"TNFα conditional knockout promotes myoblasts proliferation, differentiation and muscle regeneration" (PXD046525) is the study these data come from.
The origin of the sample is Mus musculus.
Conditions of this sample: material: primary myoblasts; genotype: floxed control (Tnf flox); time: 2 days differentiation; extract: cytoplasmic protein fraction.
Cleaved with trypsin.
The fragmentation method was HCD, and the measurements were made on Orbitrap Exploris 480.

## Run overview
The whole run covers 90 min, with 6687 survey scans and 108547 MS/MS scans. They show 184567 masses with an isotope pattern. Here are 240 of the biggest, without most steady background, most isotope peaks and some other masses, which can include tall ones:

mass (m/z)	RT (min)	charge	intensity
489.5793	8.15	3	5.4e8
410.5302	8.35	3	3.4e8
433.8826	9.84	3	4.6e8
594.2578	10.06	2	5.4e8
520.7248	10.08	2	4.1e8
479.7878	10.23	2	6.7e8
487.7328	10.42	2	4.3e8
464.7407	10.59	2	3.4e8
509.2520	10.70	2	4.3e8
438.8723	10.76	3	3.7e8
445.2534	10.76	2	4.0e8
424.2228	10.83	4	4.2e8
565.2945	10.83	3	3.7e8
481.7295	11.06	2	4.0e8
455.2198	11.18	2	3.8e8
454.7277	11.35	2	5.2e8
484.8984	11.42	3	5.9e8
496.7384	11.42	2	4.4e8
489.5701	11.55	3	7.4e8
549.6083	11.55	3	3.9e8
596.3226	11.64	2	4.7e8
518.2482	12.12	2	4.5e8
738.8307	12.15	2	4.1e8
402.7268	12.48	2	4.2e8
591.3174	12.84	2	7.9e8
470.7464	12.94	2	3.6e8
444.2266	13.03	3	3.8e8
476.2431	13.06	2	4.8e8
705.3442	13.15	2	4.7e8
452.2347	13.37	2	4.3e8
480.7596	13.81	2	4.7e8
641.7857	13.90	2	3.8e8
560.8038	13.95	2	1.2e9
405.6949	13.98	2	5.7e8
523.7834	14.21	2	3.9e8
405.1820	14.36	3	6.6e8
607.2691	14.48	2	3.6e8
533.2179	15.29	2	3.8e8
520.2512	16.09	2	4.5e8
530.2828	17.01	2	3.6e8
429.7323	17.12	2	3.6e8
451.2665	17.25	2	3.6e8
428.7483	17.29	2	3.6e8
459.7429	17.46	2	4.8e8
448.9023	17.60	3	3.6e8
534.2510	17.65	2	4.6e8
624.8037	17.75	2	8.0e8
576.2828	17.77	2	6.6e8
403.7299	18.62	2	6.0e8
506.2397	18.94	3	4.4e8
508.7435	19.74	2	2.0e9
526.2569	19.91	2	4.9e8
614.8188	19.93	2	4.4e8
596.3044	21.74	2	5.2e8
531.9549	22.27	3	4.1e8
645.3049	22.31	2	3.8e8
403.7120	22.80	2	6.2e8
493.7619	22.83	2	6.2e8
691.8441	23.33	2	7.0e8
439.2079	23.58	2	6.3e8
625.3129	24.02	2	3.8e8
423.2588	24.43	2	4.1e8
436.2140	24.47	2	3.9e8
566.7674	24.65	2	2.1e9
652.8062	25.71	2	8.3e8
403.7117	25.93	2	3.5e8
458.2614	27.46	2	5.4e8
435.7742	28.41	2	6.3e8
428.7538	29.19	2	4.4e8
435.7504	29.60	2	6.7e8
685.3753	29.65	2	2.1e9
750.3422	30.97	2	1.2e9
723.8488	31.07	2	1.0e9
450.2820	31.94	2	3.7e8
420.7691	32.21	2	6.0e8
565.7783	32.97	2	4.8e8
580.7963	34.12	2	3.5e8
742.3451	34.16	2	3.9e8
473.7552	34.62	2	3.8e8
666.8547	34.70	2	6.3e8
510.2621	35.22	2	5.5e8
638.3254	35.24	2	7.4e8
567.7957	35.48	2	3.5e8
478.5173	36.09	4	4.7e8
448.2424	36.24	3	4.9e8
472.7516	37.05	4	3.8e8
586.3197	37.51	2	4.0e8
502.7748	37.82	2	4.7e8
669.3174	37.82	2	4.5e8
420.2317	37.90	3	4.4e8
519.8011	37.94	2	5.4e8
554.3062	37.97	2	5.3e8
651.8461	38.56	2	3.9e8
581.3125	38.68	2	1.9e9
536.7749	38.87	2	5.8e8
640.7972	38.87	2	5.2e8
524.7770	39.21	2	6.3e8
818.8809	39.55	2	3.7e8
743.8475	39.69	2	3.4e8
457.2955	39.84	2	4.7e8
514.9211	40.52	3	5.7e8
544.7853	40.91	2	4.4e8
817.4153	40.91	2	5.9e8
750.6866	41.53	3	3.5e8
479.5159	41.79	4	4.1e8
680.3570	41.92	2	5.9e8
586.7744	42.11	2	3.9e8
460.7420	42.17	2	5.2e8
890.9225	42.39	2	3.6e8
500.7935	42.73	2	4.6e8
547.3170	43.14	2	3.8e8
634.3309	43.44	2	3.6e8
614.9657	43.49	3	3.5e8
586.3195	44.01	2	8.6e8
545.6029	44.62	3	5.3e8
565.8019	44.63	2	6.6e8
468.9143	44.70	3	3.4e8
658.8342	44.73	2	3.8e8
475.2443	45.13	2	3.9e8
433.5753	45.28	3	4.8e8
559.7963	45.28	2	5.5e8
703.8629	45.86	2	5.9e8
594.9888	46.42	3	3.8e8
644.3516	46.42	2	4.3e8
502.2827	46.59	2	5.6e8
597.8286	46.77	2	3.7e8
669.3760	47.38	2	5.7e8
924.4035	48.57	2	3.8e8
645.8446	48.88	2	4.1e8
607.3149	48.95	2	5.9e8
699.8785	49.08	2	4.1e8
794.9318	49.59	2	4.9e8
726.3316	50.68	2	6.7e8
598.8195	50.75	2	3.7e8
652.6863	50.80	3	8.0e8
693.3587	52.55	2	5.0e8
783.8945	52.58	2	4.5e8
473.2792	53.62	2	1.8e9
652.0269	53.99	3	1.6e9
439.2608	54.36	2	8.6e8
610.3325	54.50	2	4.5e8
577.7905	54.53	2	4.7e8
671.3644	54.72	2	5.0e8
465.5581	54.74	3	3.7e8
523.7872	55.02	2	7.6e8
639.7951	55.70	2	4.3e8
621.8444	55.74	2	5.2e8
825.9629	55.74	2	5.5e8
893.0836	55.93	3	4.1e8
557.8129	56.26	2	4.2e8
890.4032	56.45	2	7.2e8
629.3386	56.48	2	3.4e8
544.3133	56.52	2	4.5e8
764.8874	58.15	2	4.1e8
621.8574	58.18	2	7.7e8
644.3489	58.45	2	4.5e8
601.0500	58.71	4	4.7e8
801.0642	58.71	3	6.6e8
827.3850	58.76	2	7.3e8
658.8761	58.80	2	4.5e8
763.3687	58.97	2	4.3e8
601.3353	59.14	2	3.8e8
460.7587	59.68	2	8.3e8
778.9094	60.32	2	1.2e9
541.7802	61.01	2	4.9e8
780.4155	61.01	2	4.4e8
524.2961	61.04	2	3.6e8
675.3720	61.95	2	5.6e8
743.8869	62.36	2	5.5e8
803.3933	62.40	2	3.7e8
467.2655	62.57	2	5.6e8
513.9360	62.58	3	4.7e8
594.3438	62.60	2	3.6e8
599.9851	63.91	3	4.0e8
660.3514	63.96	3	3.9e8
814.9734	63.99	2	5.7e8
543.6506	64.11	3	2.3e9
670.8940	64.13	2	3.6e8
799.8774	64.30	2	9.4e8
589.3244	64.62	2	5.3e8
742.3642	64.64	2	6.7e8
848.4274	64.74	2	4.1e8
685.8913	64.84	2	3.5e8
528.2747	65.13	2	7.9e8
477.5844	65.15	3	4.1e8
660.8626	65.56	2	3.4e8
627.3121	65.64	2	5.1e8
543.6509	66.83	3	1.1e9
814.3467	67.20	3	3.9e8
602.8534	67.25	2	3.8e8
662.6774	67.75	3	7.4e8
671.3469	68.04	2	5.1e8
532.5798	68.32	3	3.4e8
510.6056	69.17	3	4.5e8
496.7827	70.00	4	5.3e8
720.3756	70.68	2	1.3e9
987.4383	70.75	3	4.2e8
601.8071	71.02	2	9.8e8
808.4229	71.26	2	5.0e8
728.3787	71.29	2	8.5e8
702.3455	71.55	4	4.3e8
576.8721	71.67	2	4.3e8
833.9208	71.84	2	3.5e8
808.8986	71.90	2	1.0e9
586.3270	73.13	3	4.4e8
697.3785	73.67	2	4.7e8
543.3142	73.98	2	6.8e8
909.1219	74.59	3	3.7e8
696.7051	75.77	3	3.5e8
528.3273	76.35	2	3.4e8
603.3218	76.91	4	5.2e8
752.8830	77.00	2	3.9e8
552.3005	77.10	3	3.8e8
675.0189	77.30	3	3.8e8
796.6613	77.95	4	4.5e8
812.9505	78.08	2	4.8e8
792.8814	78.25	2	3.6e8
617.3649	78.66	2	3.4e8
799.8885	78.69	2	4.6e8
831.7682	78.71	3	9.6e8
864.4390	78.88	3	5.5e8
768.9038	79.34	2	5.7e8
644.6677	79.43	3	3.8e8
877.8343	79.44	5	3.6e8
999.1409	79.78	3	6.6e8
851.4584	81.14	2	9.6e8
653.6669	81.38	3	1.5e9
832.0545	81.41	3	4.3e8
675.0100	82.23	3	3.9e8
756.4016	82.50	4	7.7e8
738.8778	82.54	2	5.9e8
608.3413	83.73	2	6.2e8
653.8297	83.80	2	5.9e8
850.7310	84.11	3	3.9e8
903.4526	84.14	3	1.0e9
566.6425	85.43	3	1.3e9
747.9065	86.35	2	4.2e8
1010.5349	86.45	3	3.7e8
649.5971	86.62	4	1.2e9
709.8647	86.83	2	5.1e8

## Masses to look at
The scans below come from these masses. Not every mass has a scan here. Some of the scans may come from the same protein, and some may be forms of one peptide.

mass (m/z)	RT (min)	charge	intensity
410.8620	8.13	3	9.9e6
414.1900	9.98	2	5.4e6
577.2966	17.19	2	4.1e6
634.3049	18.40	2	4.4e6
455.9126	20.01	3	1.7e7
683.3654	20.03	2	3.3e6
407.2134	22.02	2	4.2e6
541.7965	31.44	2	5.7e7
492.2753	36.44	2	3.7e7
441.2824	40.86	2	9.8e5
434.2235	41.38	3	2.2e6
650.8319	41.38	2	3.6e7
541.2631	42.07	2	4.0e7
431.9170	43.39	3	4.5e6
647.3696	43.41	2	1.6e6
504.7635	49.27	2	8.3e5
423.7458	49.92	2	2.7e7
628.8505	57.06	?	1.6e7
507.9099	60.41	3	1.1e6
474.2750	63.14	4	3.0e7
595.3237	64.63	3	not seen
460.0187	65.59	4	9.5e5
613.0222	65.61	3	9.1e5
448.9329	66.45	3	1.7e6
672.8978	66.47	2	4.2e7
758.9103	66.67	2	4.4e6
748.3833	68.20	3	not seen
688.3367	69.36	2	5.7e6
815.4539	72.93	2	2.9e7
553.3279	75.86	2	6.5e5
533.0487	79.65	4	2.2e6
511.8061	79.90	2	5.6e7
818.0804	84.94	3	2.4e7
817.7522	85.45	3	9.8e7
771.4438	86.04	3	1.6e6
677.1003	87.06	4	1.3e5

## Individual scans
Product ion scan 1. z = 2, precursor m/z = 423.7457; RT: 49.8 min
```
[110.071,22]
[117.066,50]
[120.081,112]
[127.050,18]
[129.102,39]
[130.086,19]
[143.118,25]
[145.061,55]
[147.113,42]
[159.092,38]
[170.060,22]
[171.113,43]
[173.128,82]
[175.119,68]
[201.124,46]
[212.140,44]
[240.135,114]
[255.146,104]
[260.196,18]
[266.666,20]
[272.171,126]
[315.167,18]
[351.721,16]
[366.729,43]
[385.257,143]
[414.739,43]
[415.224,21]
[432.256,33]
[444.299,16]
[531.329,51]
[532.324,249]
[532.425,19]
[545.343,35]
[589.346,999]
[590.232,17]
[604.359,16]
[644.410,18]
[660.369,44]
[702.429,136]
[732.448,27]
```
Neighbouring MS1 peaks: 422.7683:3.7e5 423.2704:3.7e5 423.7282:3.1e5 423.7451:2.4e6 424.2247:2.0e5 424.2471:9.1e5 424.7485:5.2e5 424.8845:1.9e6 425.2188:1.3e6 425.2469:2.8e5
Peptide call: GSLGFLPR
Confidence: very strong, 99%
Source protein: Large ribosomal subunit protein uL3 (Rpl3, P27659)
Ions assigned: a2 = 117.066, imm F = 120.081, b2-H2O = 127.050, internal-LG-CO = 143.118, b2 = 145.061, internal-LG = 171.113, internal-SL-CO = 173.128, y1 = 175.119, internal-SL = 201.124, b3-H2O = 240.135, y2-NH3 = 255.146, y4(2+) = 266.666, y2 = 272.171, b4 = 315.167, y6(2+) = 351.721, y3 = 385.257, p-H2O(2+) = 414.739, y4 = 532.324, y5 = 589.346, y6 = 702.429

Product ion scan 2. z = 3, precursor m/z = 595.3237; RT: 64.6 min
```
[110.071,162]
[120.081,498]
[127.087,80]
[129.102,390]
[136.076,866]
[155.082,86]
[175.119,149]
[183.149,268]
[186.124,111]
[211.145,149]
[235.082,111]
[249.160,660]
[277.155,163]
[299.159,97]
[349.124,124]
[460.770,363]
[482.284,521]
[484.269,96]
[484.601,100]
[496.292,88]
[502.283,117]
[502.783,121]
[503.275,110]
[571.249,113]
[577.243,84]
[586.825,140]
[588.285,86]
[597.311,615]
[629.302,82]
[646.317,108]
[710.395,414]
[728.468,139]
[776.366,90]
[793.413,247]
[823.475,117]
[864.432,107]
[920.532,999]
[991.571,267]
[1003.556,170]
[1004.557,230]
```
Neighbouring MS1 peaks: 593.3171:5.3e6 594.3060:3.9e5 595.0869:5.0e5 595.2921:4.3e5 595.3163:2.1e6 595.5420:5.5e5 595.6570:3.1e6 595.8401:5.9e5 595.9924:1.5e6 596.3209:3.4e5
Peptide call: unknown

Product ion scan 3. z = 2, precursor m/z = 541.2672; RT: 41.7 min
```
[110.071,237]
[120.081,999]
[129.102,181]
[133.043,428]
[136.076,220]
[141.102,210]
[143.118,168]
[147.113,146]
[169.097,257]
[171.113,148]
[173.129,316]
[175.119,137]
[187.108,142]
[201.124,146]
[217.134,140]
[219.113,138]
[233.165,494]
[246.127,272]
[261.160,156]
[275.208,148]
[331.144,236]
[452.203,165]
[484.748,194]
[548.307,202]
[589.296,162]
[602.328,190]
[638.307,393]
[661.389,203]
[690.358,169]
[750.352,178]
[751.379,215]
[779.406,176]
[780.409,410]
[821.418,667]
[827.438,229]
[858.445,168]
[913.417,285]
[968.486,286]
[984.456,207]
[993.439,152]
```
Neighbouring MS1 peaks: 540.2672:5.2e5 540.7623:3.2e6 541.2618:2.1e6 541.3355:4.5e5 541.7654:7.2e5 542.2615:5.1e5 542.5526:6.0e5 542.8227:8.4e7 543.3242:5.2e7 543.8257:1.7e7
Peptide call: VAC(+57.02)IGAWHPA
Confidence: moderate, 70%
Alternatives: another sequence or form (very weak, 30%)
Source protein: Large ribosomal subunit protein uL3 (Rpl3, P27659) (or a close relative), if the peptide is right
Ions assigned: imm H = 110.071, imm C(cam) = 133.043, a2 = 143.118, y2-H2O = 169.097, b2 = 171.113, y2 = 187.108, b3 = 331.144, y6 = 638.307

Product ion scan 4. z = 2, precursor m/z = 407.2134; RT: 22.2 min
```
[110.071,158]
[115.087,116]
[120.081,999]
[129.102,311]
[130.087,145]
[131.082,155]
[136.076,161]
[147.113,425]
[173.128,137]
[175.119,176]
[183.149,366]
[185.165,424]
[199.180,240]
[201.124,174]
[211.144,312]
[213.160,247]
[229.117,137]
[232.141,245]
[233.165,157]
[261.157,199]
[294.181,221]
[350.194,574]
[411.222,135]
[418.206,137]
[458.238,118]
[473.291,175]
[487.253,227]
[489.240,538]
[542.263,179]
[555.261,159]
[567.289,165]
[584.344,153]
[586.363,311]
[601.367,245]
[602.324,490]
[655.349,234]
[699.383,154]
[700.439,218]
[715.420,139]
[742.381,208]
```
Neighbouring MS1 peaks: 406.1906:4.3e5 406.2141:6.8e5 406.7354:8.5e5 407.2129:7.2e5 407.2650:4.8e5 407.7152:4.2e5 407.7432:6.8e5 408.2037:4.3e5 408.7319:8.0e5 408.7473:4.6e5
Peptide call: ASLMTYK
Confidence: very strong, 99%
Source protein: Glutamate dehydrogenase 1, mitochondrial (Glud1, P26443)
Ions assigned: y1-H2O = 129.102, y1-NH3 = 130.087, a2 = 131.082, imm Y = 136.076, y1 = 147.113, y3 = 411.222, y4 = 542.263, y5 = 655.349, y6 = 742.381

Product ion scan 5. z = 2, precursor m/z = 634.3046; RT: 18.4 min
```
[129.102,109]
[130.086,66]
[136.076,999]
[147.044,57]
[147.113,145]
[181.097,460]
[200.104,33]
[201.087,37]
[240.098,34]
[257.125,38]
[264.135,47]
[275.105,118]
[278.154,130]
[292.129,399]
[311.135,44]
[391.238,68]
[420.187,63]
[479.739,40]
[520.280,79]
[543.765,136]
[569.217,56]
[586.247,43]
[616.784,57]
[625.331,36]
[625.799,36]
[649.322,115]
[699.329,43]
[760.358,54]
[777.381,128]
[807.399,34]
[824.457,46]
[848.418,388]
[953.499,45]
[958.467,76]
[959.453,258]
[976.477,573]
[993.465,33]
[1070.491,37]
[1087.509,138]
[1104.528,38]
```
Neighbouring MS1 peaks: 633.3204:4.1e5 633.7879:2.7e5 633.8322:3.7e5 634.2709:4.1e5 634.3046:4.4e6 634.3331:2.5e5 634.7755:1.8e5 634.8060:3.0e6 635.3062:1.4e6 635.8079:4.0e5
Peptide call: YQQAQEEIMK
Confidence: very strong, 99%
Source protein: Ankycorbin (Rai14, Q9EP71)
Ions assigned: y1-H2O = 129.102, y1-NH3 = 130.086, imm Y = 136.076, y1 = 147.113, internal-QA = 200.104, internal-QQ = 257.125, a2 = 264.135, b2-NH3 = 275.105, y2 = 278.154, b2 = 292.129, y3 = 391.238, b3 = 420.187, y8-H2O(2+) = 479.739, y4 = 520.280, y9-H2O(2+) = 543.765, y5 = 649.322, y6-NH3 = 760.358, y6 = 777.381, y7 = 848.418, y8-H2O = 958.467, y8-NH3 = 959.453, y8 = 976.477, y9-NH3 = 1087.509, y9 = 1104.528

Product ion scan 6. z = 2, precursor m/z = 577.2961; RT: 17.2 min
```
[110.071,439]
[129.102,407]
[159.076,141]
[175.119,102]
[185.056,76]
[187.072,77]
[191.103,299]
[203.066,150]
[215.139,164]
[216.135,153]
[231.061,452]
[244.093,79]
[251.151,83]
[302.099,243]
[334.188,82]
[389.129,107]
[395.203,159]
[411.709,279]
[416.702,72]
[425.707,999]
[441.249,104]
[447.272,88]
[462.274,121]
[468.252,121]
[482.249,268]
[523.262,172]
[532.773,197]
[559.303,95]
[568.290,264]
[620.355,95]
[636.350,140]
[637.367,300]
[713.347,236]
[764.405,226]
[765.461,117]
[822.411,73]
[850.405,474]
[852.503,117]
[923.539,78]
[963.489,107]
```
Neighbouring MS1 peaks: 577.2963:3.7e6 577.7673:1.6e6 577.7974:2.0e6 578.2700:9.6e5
Peptide call: DDASKPVHLTA
Confidence: very strong, 99%
Source protein: Large ribosomal subunit protein uL3 (Rpl3, P27659)
Ions assigned: imm H = 110.071, internal-AS = 159.076, internal-DA = 187.072, y2 = 191.103, a2 = 203.066, internal-LT = 215.139, internal-SK = 216.135, b2 = 231.061, internal-HL = 251.151, b3 = 302.099, internal-PVH = 334.188, b4 = 389.129, b8-H2O(2+) = 416.702, b8(2+) = 425.707, y4 = 441.249, internal-PVHL = 447.272, y9(2+) = 462.274, b9(2+) = 482.249, b10(2+) = 532.773, p-H2O(2+) = 568.290, y6 = 637.367, b7 = 713.347, y7 = 765.461, a8 = 822.411, b8 = 850.405, y9 = 923.539, b9 = 963.489

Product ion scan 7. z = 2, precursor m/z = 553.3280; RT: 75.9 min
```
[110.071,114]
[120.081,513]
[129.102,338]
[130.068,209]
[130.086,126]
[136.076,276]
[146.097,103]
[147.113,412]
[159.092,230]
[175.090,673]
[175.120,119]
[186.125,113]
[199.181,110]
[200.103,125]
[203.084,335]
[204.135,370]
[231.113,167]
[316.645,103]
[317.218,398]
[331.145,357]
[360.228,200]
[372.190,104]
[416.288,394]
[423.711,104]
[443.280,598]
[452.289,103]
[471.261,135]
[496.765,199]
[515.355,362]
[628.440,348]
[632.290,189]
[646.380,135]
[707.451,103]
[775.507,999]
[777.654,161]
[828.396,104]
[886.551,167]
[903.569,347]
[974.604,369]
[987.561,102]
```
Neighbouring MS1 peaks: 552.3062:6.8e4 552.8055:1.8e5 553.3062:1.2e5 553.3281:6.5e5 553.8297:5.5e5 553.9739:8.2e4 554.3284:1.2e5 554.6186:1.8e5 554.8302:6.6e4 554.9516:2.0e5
Peptide call: MAQFLVVLGK
Confidence: very strong, 99%
Source protein: UDP-glucose:glycoprotein glucosyltransferase 1 (Uggt2, E9Q4X2)
Ions assigned: imm F = 120.081, y1-H2O = 129.102, y1-NH3 = 130.086, y1 = 147.113, a2 = 175.090, y2-H2O = 186.125, internal-AQ = 200.103, b2 = 203.084, y2 = 204.135, y3 = 317.218, b3 = 331.145, internal-FLV = 360.228, y4 = 416.288, y8(2+) = 452.289, y5 = 515.355, y6 = 628.440, y7 = 775.507, y8-NH3 = 886.551, y8 = 903.569, y9 = 974.604

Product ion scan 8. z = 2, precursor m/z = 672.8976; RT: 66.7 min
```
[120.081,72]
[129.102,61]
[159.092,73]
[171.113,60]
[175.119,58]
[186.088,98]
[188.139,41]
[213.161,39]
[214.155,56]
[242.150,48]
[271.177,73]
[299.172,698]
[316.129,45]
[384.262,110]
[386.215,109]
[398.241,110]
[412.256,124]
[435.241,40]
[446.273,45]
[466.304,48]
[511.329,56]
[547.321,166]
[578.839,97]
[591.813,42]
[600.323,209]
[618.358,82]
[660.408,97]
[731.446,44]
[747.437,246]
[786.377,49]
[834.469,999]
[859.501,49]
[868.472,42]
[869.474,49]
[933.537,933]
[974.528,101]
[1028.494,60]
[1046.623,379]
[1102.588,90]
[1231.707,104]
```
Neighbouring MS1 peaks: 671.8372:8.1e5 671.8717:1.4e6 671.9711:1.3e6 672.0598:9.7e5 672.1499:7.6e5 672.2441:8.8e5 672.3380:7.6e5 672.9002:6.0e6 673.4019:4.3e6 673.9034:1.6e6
Peptide call: IGQIVSSITASLR
Confidence: very strong, 99%
Source protein: Tubulin alpha-1A chain (Tuba1a, P68369) (or a close relative)
Ions assigned: b2 = 171.113, y1 = 175.119, internal-GQ = 186.088, internal-IV = 213.161, internal-QI-CO = 214.155, internal-QI = 242.150, a3 = 271.177, b3 = 299.172, a4 = 384.262, internal-GQIV = 398.241, b4 = 412.256, y4 = 446.273, b5 = 511.329, y5 = 547.321, y11-H2O(2+) = 578.839, y6 = 660.408, y7 = 747.437, y8 = 834.469, y9 = 933.537, y10 = 1046.623, y12 = 1231.707

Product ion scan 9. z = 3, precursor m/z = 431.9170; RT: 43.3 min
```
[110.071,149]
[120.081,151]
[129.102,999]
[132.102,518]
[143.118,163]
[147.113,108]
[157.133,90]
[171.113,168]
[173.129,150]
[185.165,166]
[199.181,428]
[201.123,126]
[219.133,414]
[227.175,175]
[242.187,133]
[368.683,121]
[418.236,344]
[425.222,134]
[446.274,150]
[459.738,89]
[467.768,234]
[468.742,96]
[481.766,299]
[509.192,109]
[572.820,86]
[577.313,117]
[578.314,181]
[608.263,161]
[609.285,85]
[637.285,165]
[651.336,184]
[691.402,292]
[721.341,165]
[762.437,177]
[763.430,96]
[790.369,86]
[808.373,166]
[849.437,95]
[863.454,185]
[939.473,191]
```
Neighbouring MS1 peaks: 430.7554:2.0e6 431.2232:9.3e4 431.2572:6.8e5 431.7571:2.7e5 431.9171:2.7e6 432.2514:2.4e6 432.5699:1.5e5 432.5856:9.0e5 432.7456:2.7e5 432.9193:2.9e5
Peptide call: IIKPC(+57.02)NHVLSL
Confidence: very strong, 99%
Source protein: Glutamate dehydrogenase 1, mitochondrial (Glud1, P26443)
Ions assigned: imm H = 110.071, y1 = 132.102, a2 = 199.181, y2-H2O = 201.123, y2 = 219.133, b2 = 227.175, b8(2+) = 481.766, internal-PC(+57.02)NH = 509.192, b10-H2O(2+) = 572.820, internal-PC(+57.02)NHV = 608.263, internal-PC(+57.02)NHVL = 721.341, b7 = 863.454, y8 = 939.473

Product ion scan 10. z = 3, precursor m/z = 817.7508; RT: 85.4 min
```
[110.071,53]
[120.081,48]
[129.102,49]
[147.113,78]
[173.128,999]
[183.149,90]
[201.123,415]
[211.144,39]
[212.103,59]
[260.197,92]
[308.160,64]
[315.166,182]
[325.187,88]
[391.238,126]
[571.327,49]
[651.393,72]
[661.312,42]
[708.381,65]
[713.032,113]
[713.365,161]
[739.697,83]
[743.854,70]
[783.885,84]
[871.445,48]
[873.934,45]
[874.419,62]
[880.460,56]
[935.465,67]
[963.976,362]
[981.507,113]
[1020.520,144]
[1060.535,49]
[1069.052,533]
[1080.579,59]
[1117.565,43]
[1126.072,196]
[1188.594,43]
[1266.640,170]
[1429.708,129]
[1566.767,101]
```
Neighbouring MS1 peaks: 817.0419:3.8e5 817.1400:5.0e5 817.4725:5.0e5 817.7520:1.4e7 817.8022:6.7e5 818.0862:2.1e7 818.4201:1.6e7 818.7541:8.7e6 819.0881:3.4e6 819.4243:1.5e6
Peptide call: SINPLGGFVHYGEVTNDFIMLK
Confidence: very strong, 99%
Source protein: Large ribosomal subunit protein uL3 (Rpl3, P27659)
Ions assigned: imm H = 110.071, imm F = 120.081, y1-H2O = 129.102, y1 = 147.113, a2 = 173.128, internal-PL-CO = 183.149, b2 = 201.123, internal-PL = 211.144, internal-NP = 212.103, y2 = 260.197, b3 = 315.166, internal-INP = 325.187, y3 = 391.238, internal-PLGGFV = 571.327, y5 = 651.393, y19(3+) = 713.032, y19(3+) isotope = 713.365, y13(2+) = 783.885, y7 = 880.460, y16(2+) = 935.465, y17(2+) = 963.976, y8 = 981.507, y18(2+) = 1020.520, y19-NH3(2+) = 1060.535, y19(2+) = 1069.052, y9 = 1080.579, y20(2+) = 1126.072, y11 = 1266.640, y12 = 1429.708, y13 = 1566.767

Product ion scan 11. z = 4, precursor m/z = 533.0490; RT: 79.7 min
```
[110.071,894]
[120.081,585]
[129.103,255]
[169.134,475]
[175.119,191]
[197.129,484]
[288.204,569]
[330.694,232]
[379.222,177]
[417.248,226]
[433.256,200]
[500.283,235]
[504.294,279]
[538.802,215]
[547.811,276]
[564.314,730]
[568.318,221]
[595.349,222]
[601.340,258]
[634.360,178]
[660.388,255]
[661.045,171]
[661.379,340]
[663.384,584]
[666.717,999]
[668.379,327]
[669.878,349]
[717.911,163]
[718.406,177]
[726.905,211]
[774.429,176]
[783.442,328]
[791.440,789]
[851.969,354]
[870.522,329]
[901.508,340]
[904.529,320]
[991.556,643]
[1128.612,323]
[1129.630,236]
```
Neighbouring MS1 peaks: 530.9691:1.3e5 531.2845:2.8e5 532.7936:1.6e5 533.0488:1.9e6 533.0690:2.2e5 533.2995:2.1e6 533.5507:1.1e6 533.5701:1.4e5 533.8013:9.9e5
Peptide call: MPVVHLNPLHSLQVFEIR
Confidence: very strong, 99%
Source protein: N-acetyllactosaminide alpha-1,3-galactosyltransferase (Ggta1, P23336)
Ions assigned: imm H = 110.071, imm F = 120.081, internal-PV-CO = 169.134, y1 = 175.119, internal-PV = 197.129, y2 = 288.204, y3 = 417.248, internal-PVVH = 433.256, y4 = 564.314, y14(3+) = 568.318, y15(3+) = 601.340, y16(3+) = 634.360, internal-PVVHLN = 660.388, y11-NH3(2+) = 661.379, y5 = 663.384, y17(3+) = 666.717, b12(2+) = 669.878, y12(2+) = 726.905, y6-NH3 = 774.429, b14(2+) = 783.442, y6 = 791.440, y14(2+) = 851.969, y15(2+) = 901.508, y7 = 904.529, y8 = 991.556, y9 = 1128.612

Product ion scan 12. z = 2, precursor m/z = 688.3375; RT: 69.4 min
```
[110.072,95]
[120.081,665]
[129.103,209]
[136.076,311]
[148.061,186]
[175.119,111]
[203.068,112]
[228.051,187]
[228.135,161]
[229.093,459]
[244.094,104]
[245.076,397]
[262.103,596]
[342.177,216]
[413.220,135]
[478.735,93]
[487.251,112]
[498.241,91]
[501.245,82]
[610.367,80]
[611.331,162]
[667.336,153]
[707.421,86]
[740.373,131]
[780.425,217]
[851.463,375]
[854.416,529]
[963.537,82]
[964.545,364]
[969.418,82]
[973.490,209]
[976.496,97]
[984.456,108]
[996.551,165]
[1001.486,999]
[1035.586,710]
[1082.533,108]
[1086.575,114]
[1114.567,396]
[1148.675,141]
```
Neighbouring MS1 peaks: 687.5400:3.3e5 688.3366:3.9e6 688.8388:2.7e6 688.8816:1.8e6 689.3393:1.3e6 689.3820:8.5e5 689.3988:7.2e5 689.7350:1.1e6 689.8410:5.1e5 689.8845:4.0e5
Peptide call: GVFHGIENFINE
Confidence: very strong, 99%
Source protein: Glutamate dehydrogenase 1, mitochondrial (Glud1, P26443)
Ions assigned: imm H = 110.072, imm F = 120.081, a2 = 129.103, y1 = 148.061, internal-IN = 228.135, y2-H2O = 244.094, y2-NH3 = 245.076, y2 = 262.103, b9(2+) = 501.245, b6 = 611.331, b7 = 740.373, b8 = 854.416, a9 = 973.490, b9-NH3 = 984.456, b9 = 1001.486, a10 = 1086.575, b10 = 1114.567

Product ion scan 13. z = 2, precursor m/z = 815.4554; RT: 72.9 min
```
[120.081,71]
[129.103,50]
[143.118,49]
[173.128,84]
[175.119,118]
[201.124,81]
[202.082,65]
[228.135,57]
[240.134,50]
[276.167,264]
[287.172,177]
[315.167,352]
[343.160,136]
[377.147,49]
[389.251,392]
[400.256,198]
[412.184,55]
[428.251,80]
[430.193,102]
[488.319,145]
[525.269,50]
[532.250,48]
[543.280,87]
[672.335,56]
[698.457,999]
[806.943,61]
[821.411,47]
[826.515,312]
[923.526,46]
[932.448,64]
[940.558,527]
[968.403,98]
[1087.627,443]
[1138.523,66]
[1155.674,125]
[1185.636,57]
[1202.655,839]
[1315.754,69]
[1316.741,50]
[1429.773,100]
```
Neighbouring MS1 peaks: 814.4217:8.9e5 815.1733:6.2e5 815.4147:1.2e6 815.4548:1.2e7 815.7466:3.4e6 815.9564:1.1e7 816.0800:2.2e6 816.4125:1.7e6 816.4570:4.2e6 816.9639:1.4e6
Peptide call: LSGGIDFNQPLVITR
Confidence: very strong, 99%
Source protein: PDZ and LIM domain protein 3 (Pdlim3, O70209)
Ions assigned: imm F = 120.081, a2 = 173.128, y1 = 175.119, b2 = 201.124, internal-SGG = 202.082, internal-GGI = 228.135, b3-H2O = 240.134, y2 = 276.167, a4 = 287.172, b4 = 315.167, internal-GGID = 343.160, internal-DFN = 377.147, y3 = 389.251, a5 = 400.256, b5 = 428.251, y4 = 488.319, b6-H2O = 525.269, b6 = 543.280, b7-H2O = 672.335, y6 = 698.457, p-NH3(2+) = 806.943, y7 = 826.515, y8-NH3 = 923.526, b9 = 932.448, y8 = 940.558, y9 = 1087.627, y10-NH3 = 1185.636, y10 = 1202.655, y13 = 1429.773

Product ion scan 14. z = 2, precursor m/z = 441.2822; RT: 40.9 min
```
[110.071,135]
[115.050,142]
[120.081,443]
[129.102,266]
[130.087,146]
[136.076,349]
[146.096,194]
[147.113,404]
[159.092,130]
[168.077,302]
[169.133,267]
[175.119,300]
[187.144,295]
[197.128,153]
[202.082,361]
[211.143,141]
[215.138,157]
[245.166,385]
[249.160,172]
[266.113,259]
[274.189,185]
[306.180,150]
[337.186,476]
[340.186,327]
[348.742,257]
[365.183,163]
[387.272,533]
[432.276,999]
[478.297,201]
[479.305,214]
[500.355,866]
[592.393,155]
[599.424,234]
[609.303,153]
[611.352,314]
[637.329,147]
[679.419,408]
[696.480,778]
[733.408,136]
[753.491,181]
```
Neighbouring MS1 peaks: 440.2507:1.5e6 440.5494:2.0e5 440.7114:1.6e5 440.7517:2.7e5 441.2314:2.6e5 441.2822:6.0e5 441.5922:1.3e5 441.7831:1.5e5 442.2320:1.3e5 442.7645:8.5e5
Peptide call: QGPVLLVR
Confidence: very strong, 99%
Source protein: Phosphatidylserine lipase ABHD16A (Abhd16a, Q9Z1Q2)
Ions assigned: b2-H2O = 168.077, internal-PV-CO = 169.133, y1 = 175.119, internal-PV = 197.128, b3-NH3 = 266.113, y2 = 274.189, y6(2+) = 348.742, b4-NH3 = 365.183, y3 = 387.272, p-H2O(2+) = 432.276, y4 = 500.355, y5 = 599.424, y6 = 696.480, y7 = 753.491

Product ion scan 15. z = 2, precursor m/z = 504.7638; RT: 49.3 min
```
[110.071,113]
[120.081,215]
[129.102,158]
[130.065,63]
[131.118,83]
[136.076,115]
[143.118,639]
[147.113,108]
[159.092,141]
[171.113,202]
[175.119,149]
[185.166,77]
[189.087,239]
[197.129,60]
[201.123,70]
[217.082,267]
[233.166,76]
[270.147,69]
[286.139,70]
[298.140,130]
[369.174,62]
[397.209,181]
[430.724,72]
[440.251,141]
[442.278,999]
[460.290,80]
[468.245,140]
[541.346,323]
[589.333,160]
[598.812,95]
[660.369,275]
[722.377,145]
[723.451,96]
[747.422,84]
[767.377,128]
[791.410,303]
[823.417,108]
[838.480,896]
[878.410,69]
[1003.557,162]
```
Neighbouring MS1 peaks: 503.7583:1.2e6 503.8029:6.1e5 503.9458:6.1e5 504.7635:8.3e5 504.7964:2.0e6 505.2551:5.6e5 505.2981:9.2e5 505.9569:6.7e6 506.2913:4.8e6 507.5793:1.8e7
Peptide call: LQNMDFLK
Confidence: strong, 90%
Source protein: HAUS augmin-like complex subunit 1 (Haus1, Q8BHX1)
Ions assigned: imm F = 120.081, y1-H2O = 129.102, y1 = 147.113, y6 = 767.377, y7-NH3 = 878.410

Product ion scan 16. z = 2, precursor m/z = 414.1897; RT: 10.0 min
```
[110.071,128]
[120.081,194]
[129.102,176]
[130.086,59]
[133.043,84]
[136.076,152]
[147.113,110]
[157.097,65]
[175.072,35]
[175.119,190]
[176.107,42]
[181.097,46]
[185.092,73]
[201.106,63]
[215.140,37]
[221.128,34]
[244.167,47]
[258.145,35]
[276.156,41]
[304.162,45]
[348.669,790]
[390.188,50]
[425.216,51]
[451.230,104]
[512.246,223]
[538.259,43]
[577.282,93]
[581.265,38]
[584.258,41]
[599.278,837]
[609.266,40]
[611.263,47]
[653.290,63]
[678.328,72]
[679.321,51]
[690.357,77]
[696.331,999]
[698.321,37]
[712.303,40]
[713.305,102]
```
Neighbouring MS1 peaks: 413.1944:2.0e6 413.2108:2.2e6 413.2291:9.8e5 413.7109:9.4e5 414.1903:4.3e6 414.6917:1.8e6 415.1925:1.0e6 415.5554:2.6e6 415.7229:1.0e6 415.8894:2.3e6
Peptide call: MPSSSYR
Confidence: very strong, 99%
Source protein: Ubiquitin-like protein 7 (Ubl7, Q91W67)
Ions assigned: imm Y = 136.076, internal-PS-CO = 157.097, internal-SS = 175.072, y1 = 175.119, internal-PS = 185.092, a2 = 201.106, y6(2+) = 348.669, y3 = 425.216, y4 = 512.246, y5-H2O = 581.265, y5 = 599.278, y6 = 696.331

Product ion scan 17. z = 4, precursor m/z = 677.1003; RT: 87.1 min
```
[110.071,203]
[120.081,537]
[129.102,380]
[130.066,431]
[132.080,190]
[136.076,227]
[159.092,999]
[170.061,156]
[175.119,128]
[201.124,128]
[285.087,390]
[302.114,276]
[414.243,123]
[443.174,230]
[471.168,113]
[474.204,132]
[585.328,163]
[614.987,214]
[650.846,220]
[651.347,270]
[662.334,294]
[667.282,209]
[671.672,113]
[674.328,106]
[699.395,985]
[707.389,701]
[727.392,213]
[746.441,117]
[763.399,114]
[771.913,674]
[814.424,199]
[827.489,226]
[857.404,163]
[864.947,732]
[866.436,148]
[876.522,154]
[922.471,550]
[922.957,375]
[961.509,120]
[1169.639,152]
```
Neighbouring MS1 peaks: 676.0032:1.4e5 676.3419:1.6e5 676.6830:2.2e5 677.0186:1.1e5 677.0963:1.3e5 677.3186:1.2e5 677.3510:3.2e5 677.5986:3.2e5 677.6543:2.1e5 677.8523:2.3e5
Peptide call: no confident match

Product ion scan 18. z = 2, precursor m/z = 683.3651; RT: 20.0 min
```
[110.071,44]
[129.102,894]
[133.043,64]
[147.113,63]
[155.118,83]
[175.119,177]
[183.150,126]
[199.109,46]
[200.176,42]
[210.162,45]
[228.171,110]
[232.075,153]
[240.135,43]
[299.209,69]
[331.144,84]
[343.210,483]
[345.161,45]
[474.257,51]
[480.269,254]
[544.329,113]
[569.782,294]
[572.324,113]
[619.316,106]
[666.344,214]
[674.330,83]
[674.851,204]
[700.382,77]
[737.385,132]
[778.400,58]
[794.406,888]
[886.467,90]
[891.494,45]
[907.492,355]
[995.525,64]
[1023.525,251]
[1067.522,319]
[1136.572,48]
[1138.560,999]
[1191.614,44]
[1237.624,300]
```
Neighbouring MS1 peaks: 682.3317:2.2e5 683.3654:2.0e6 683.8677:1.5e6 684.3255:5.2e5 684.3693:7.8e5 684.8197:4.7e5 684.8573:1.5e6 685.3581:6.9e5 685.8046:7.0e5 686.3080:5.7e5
Peptide call: KVAC(+57.02)IGAWHPAR
Confidence: very strong, 99%
Source protein: Large ribosomal subunit protein uL3 (Rpl3, P27659) (or a close relative)
Ions assigned: imm H = 110.071, imm C(cam) = 133.043, y1 = 175.119, a2 = 200.176, b2-H2O = 210.162, b2 = 228.171, internal-AC(+57.02) = 232.075, b3 = 299.209, internal-VAC(+57.02) = 331.144, y3 = 343.210, internal-AC(+57.02)I = 345.161, y4 = 480.269, a5 = 544.329, y10(2+) = 569.782, b5 = 572.324, y11(2+) = 619.316, y5 = 666.344, p-NH3(2+) = 674.851, b7 = 700.382, y6 = 737.385, y7 = 794.406, b8 = 886.467, y8 = 907.492, a9 = 995.525, b9 = 1023.525, y9 = 1067.522, y10 = 1138.560, b11 = 1191.614, y11 = 1237.624

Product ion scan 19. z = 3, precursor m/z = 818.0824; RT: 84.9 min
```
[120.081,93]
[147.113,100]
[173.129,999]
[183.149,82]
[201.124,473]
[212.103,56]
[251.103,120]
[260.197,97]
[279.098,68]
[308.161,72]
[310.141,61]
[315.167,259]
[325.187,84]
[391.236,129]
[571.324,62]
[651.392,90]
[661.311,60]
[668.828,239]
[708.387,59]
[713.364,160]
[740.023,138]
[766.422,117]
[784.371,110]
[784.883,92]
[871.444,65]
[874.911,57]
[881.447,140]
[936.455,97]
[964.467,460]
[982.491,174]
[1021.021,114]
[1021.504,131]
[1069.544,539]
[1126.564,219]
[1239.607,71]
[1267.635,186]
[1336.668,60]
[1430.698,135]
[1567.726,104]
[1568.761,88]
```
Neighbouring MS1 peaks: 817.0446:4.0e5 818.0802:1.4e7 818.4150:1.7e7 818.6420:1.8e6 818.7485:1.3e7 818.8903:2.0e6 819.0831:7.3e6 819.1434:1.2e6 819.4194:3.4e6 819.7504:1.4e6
Against scan 10, this peptide measures about 0.99 Da heavier. Recurring here: scan 10's b2, b3, y1, y2, y3 and y5. Shifted by that mass, divided by the ion's charge: that scan's y7 to 881.447, y8 to 982.491, y11 to 1267.635, y12 to 1430.698, y13(2+) to 784.371.
Peptide call: SINPLGGFVHYGEVTN(+0.98)DFIMLK
Confidence: very strong, 99%
Source protein: Large ribosomal subunit protein uL3 (Rpl3, P27659)
Ions assigned: imm F = 120.081, y1 = 147.113, a2 = 173.129, b2 = 201.124, internal-NP = 212.103, y2 = 260.197, b3 = 315.167, internal-INP = 325.187, y3 = 391.236, internal-PLGGFV = 571.324, y5 = 651.392, y19(3+) = 713.364, y6 = 766.422, y13(2+) = 784.371, y7 = 881.447, y17(2+) = 964.467, y8 = 982.491, y18(2+) = 1021.021, y19(2+) = 1069.544, y20(2+) = 1126.564, y11 = 1267.635, y12 = 1430.698, y13 = 1567.726

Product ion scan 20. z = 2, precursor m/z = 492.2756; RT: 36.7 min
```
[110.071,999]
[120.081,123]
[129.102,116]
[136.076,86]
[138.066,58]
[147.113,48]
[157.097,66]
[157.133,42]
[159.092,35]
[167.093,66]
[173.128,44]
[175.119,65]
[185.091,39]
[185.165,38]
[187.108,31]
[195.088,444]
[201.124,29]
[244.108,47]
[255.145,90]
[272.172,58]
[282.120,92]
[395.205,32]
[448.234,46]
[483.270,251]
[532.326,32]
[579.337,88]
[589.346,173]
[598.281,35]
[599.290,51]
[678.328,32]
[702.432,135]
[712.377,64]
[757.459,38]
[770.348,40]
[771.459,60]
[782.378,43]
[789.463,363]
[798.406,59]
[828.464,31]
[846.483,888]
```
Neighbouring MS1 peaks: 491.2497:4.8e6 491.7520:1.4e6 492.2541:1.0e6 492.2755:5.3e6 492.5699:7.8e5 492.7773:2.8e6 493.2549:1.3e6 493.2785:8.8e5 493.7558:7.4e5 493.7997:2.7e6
Against scan 1, this peptide measures about 137.06 Da heavier. Shared peaks include that scan's y1, y2, y4, y5 and y6. Moved by the same mass: that scan's b2 to 282.120 (b3 here).
Peptide call: HGSLGFLPR
Confidence: very strong, 99%
Source protein: Large ribosomal subunit protein uL3 (Rpl3, P27659)
Ions assigned: imm H = 110.071, imm F = 120.081, a2 = 167.093, internal-SL-CO = 173.128, y1 = 175.119, b2 = 195.088, internal-SL = 201.124, y2-NH3 = 255.145, y2 = 272.172, b3 = 282.120, b4 = 395.205, p-H2O(2+) = 483.270, y4 = 532.326, y5 = 589.346, b6 = 599.290, y6 = 702.432, b7 = 712.377, y7-H2O = 771.459, y7 = 789.463, y8 = 846.483

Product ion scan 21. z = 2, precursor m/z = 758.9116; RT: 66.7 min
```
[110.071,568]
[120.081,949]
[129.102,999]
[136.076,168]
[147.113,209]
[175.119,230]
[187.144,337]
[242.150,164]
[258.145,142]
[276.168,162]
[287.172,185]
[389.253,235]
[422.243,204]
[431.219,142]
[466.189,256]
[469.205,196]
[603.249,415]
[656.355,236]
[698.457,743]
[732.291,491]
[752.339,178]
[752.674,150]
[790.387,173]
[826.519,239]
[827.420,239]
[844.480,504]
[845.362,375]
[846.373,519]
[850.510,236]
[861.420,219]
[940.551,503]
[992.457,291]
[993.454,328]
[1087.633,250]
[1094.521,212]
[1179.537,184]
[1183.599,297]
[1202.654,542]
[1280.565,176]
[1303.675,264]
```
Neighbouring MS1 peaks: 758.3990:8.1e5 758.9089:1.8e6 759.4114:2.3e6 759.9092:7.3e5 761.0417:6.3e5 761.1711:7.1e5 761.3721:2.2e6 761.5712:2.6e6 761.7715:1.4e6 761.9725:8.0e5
Against scan 13, this peptide measures about 113.09 Da lighter. The peaks in common include that scan's y1, y2, y3, y6, y7, y8, y9 and y10.
Peptide call: SGGIDFNQPLVITR
Confidence: very strong, 99%
Source protein: PDZ and LIM domain protein 3 (Pdlim3, O70209)
Ions assigned: imm F = 120.081, y1 = 175.119, y2 = 276.168, y3 = 389.253, y6 = 698.457, y7 = 826.519, y8 = 940.551, y9 = 1087.633, y10 = 1202.654

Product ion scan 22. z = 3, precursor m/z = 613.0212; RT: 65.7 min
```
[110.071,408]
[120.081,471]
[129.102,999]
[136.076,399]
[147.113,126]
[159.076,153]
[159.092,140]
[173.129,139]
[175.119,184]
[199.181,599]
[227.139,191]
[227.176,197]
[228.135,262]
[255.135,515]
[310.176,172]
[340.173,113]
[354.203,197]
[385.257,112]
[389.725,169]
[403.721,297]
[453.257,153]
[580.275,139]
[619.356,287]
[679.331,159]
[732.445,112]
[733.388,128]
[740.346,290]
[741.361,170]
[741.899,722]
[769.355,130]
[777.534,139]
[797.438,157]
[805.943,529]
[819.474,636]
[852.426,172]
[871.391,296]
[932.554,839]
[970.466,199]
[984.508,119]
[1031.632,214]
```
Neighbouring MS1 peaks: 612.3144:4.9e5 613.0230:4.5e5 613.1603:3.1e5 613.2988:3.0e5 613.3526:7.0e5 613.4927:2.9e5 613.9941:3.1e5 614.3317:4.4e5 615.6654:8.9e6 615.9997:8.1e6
Peptide call: IIKPCNHVLSLSFPIR
Confidence: very strong, 99%
Source protein: Glutamate dehydrogenase 1, mitochondrial (Glud1, P26443)
Ions assigned: imm H = 110.071, imm F = 120.081, y1 = 175.119, a2 = 199.181, b2 = 227.176, y3 = 385.257, b7(2+) = 403.721, b8(2+) = 453.257, y5 = 619.356, y6 = 732.445, y13-NH3(2+) = 733.388, y13(2+) = 741.899, y14-NH3(2+) = 797.438, y14(2+) = 805.943, y7 = 819.474, y8 = 932.554, y9 = 1031.632

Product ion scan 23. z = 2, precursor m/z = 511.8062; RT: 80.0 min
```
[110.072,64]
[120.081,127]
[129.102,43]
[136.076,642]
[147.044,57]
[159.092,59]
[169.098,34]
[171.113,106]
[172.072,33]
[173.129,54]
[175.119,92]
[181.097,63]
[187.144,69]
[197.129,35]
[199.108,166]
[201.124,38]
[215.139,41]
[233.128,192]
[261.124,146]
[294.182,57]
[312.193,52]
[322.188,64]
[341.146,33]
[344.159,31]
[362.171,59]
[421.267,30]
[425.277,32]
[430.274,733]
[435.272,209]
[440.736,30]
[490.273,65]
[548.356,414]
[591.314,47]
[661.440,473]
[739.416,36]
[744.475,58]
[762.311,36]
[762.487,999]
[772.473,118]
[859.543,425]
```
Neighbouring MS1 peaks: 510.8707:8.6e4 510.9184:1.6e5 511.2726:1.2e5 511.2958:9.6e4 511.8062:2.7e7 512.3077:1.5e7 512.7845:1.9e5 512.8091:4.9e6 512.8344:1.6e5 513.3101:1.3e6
Peptide call: TPYLLFIR
Confidence: strong, 95%
Source protein: Uncharacterized protein (St7l, Q8CDC5)
Ions assigned: imm F = 120.081, imm Y = 136.076, a2 = 171.113, y1 = 175.119, b2-H2O = 181.097, b2 = 199.108, b3-H2O = 344.159, b3 = 362.171, y3 = 435.272, y4 = 548.356, y5 = 661.440

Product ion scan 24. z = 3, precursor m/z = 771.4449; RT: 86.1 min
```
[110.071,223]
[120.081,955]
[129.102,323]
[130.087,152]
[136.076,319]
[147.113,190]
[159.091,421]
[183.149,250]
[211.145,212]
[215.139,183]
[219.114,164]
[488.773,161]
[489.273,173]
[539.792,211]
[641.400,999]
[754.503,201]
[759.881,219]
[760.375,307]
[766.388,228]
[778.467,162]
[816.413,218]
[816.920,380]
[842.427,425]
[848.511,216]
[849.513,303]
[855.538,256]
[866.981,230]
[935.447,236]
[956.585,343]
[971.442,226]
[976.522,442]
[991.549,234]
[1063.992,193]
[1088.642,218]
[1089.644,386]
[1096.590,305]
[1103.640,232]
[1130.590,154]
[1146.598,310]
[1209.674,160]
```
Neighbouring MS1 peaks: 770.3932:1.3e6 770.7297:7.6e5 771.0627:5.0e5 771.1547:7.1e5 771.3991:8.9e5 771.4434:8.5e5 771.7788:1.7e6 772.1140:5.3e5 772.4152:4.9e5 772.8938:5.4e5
Peptide call: EIEKPIAVSELFTTLPIVQGK
Confidence: strong, 90%
Source protein: Ribonuclease P protein subunit p30 (Rpp30, O88796)
Ions assigned: imm F = 120.081, y1-H2O = 129.102, y1-NH3 = 130.087, y1 = 147.113, a2 = 215.139, b10-H2O(2+) = 539.792, y6 = 641.400, y8 = 855.538, y9 = 956.585, b10 = 1096.590, y10 = 1103.640, b11 = 1209.674

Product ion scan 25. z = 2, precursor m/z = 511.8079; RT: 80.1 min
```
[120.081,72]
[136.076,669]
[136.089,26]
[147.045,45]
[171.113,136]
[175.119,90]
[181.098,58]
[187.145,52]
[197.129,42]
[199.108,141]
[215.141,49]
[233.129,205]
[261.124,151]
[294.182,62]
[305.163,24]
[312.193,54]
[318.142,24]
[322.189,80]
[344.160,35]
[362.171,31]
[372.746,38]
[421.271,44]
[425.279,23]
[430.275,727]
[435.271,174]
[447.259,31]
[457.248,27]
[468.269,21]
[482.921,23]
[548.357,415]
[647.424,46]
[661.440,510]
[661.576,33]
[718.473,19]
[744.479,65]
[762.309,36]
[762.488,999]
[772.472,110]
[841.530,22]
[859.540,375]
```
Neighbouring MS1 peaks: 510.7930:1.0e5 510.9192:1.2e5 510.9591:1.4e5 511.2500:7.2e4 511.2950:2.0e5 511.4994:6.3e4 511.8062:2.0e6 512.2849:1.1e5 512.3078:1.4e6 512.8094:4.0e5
Same precursor as scan 23 and at about the same time. Shared peaks include scan 23's b2, b3, y1, y3, y4 and y5.
Peptide call: TPYLLFIR
Confidence: strong, 90%
Source protein: Uncharacterized protein (St7l, Q8CDC5)
Ions assigned: imm F = 120.081, imm Y = 136.076, a2 = 171.113, y1 = 175.119, b2-H2O = 181.098, b2 = 199.108, internal-PY-CO = 233.129, internal-PY = 261.124, b3-H2O = 344.160, b3 = 362.171, y3 = 435.271, b4-H2O = 457.248, y4 = 548.357, y5 = 661.440

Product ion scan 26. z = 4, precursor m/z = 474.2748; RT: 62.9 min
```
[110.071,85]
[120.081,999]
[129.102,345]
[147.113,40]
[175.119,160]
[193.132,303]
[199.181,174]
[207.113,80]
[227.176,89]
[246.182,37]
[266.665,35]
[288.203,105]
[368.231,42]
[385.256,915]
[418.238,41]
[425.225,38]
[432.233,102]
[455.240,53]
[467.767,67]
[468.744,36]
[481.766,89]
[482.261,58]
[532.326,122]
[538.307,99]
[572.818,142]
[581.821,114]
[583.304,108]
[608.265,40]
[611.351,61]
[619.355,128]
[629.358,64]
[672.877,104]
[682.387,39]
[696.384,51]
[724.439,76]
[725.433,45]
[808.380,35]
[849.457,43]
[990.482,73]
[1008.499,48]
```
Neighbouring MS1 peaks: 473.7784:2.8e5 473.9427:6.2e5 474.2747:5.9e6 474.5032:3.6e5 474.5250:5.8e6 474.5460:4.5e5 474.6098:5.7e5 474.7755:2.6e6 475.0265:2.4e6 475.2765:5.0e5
Against scan 22, the neutral mass is about 57.03 Da heavier. Shared peaks include that scan's b2, y1, y3 and y5. Moved by the same mass, divided by the ion's charge: scan 22's b7(2+) to 432.233, b8(2+) to 481.766.
Peptide call: IIKPC(+57.02)NHVLSLSFPIR
Confidence: very strong, 99%
Source protein: Glutamate dehydrogenase 1, mitochondrial (Glud1, P26443)
Ions assigned: imm H = 110.071, imm F = 120.081, y1 = 175.119, y3(2+) = 193.132, a2 = 199.181, b2 = 227.176, y4(2+) = 266.665, y2 = 288.203, y3-NH3 = 368.231, y3 = 385.256, b7(2+) = 432.233, b8(2+) = 481.766, y4 = 532.326, b9(2+) = 538.307, b10-H2O(2+) = 572.818, b10(2+) = 581.821, internal-PC(+57.02)NHV = 608.265, y5 = 619.355, b11-H2O(2+) = 629.358, b12-H2O(2+) = 672.877
Likely co-fragmented peptide: HFGLQILEHVVK, 3+, precursor 473.94. Ions: y1 = 147.113, y2 = 246.182, b4 = 455.240, y5 = 611.351, b6 = 696.384, y6 = 724.439

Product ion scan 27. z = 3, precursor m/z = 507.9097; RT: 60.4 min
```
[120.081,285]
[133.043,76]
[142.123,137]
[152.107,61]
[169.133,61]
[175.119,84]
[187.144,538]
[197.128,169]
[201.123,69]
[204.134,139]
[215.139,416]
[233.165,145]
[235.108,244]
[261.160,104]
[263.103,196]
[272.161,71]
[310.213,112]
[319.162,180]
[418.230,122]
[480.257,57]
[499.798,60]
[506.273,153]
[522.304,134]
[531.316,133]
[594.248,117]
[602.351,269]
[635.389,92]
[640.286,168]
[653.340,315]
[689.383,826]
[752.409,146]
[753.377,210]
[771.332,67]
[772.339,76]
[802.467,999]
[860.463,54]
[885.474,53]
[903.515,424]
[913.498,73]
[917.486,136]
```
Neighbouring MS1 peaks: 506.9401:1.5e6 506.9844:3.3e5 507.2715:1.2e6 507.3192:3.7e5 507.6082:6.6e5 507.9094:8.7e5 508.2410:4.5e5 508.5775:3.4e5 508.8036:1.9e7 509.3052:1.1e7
Peptide call: GILHSLFC(+57.02)C(+57.02)VC(+57.02)R
Confidence: weak, 60%
Alternatives: another sequence or form (weak, 40%)
Source protein: Carboxy-terminal domain RNA polymerase II polypeptide A small phosphatase 1 (Ctdsp1, P58466), if the peptide is right
Ions assigned: imm F = 120.081, imm C(cam) = 133.043, y1 = 175.119, y4 = 594.248
Likely co-fragmented peptide: LTLSALVDGK, 2+, precursor 508.80. Ions: y2 = 204.134, b2 = 215.139, y3 = 319.162, y4 = 418.230, y5 = 531.316, y6 = 602.351, y7 = 689.383, y8 = 802.467, y9 = 903.515

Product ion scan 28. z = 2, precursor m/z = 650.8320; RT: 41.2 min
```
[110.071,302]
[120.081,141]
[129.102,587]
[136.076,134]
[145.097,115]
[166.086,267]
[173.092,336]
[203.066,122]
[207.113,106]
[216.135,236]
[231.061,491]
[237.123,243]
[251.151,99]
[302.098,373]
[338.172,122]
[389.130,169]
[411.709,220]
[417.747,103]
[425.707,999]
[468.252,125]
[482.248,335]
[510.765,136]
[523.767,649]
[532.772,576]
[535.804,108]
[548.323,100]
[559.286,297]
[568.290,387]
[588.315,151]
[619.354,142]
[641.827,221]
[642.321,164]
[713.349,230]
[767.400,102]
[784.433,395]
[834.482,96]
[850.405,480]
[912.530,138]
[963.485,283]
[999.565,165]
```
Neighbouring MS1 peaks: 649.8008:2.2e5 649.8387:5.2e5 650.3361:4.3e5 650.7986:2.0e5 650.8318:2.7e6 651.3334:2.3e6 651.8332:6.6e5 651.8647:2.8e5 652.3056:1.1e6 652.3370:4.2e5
Against scan 6, the neutral mass is about 147.07 Da heavier. The peaks in common include scan 6's b3, b4, b7, b8, b8(2+), b9, b9(2+) and b10(2+). Shifted by that mass, divided by the ion's charge: that scan's y2 to 338.172 (y3 here), y4 to 588.315 (y5 here), y6 to 784.433 (y7 here), y7 to 912.530 (y8 here), y9(2+) to 535.804 (y10(2+) here).
Peptide call: DDASKPVHLTAF
Confidence: very strong, 99%
Source protein: Large ribosomal subunit protein uL3 (Rpl3, P27659)
Ions assigned: imm H = 110.071, imm F = 120.081, internal-TA-CO = 145.097, y1 = 166.086, internal-TA = 173.092, a2 = 203.066, internal-SK = 216.135, b2 = 231.061, y2 = 237.123, internal-HL = 251.151, b3 = 302.098, y3 = 338.172, b4 = 389.130, b8(2+) = 425.707, b9(2+) = 482.248, b10-H2O(2+) = 523.767, b10(2+) = 532.772, y10(2+) = 535.804, internal-PVHLT = 548.323, b11-H2O(2+) = 559.286, b11(2+) = 568.290, y5 = 588.315, internal-PVHLTA = 619.354, p-H2O(2+) = 641.827, p-NH3(2+) = 642.321, b7 = 713.349, y7 = 784.433, b8 = 850.405, y8 = 912.530, b9 = 963.485, y9 = 999.565

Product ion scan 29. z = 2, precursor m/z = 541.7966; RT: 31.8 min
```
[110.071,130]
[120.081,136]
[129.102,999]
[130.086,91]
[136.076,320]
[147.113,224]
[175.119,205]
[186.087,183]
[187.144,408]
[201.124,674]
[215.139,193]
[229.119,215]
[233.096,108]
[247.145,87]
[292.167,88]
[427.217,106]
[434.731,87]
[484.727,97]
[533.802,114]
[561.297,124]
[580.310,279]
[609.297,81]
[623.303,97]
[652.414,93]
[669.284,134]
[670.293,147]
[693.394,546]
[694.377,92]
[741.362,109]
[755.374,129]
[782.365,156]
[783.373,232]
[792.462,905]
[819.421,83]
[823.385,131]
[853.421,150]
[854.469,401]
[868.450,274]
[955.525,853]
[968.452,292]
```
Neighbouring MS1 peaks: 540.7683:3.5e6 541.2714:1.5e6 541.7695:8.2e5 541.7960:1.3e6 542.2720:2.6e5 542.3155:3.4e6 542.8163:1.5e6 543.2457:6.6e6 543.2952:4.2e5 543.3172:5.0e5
Peptide call: TLLDHLENK
Confidence: very strong, 98%
Source protein: UDP-glucose:glycoprotein glucosyltransferase 1 (Uggt2, E9Q4X2)
Ions assigned: imm H = 110.071, y1-H2O = 129.102, y1-NH3 = 130.086, y1 = 147.113, a2 = 187.144, b2 = 215.139, y7(2+) = 434.731, b5 = 580.310, b6 = 693.394, y6 = 755.374, y7 = 868.450

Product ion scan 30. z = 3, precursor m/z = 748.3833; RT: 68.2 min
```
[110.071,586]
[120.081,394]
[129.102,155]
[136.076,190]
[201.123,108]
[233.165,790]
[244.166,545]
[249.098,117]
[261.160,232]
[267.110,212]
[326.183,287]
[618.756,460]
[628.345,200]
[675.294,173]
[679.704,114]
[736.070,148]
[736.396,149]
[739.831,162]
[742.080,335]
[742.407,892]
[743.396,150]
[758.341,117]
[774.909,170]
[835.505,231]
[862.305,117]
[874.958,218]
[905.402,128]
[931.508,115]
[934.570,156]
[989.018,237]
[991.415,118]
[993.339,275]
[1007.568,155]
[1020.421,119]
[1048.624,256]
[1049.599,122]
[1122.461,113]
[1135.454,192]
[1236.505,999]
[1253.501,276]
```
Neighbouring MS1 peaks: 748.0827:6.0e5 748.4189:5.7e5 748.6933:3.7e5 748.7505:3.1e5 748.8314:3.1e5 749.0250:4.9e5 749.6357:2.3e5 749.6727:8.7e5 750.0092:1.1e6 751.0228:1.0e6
Peptide call: EHDLSISSDSTHVTLYGLLR
Confidence: strong, 90%
Source protein: Oxysterol-binding protein-related protein 8 (Osbpl8, B9EJ86)
Ions assigned: imm H = 110.071, imm Y = 136.076, b2-H2O = 249.098, b2 = 267.110, y14(2+) = 774.909, y7 = 835.505, y16(2+) = 874.958, y17(2+) = 931.508, y8 = 934.570, y18(2+) = 989.018

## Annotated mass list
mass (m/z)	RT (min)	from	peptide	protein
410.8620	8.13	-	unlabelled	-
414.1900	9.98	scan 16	MPSSSYR	Ubl7
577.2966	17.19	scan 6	DDASKPVHLTA	Rpl3
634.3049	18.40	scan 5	YQQAQEEIMK	Rai14
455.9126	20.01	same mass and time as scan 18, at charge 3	KVAC(+57.02)IGAWHPAR	Rpl3 (or a close relative)
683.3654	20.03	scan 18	KVAC(+57.02)IGAWHPAR	Rpl3 (or a close relative)
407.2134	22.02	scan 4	ASLMTYK	Glud1
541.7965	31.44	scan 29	TLLDHLENK	Uggt2
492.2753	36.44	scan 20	HGSLGFLPR	Rpl3
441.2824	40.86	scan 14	QGPVLLVR	Abhd16a
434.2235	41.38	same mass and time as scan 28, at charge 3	DDASKPVHLTAF	Rpl3
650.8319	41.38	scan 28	DDASKPVHLTAF	Rpl3
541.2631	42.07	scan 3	VAC(+57.02)IGAWHPA (uncertain)	Rpl3 (or a close relative), if the peptide is right
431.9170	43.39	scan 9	IIKPC(+57.02)NHVLSL	Glud1
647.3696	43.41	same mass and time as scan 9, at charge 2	IIKPC(+57.02)NHVLSL	Glud1
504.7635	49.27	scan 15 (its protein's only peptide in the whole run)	LQNMDFLK	Haus1 (rests on one peptide)
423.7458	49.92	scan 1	GSLGFLPR	Rpl3
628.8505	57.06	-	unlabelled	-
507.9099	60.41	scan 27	GILHSLFC(+57.02)C(+57.02)VC(+57.02)R (uncertain)	Ctdsp1, if the peptide is right
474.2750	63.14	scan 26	IIKPC(+57.02)NHVLSLSFPIR	Glud1
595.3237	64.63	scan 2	unlabelled	-
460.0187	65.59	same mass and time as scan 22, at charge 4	IIKPCNHVLSLSFPIR	Glud1
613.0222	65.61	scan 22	IIKPCNHVLSLSFPIR	Glud1
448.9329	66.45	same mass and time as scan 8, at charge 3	IGQIVSSITASLR	Tuba1a (or a close relative)
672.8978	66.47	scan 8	IGQIVSSITASLR	Tuba1a (or a close relative)
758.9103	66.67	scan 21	SGGIDFNQPLVITR	Pdlim3
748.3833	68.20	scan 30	EHDLSISSDSTHVTLYGLLR	Osbpl8
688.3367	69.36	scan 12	GVFHGIENFINE	Glud1
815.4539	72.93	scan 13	LSGGIDFNQPLVITR	Pdlim3
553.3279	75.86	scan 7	MAQFLVVLGK	Uggt2
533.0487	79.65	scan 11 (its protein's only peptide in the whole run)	MPVVHLNPLHSLQVFEIR	Ggta1 (rests on one peptide)
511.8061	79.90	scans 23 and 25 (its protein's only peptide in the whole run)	TPYLLFIR	St7l (rests on one peptide)
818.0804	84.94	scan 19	SINPLGGFVHYGEVTN(+0.98)DFIMLK	Rpl3
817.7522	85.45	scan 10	SINPLGGFVHYGEVTNDFIMLK	Rpl3
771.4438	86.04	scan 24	EIEKPIAVSELFTTLPIVQGK	Rpp30
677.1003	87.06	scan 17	unlabelled	-

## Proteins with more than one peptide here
- Scans 1, 6, 10, 18, 19, 20 and 28: 6 peptides of Large ribosomal subunit protein uL3 (Rpl3, P27659). These scans cover residues 11-19, 35-46, 250-261 and 313-334 of its 403 residues. 1 of the peptides could also come from a close relative. Scan 3 may belong here too.
- Scans 4, 9, 12, 22 and 26: 4 peptides of Glutamate dehydrogenase 1, mitochondrial (Glud1, P26443). These scans cover residues 108-123, 165-171 and 275-286 of its 558 residues.
- Scans 7 and 29: 2 peptides of UDP-glucose:glycoprotein glucosyltransferase 1 (Uggt2, E9Q4X2). These scans cover residues 970-979 and 1485-1493 of its 1504 residues.
- Scans 13 and 21: 2 peptides of PDZ and LIM domain protein 3 (Pdlim3, O70209). These scans cover residues 17-31 of its 316 residues.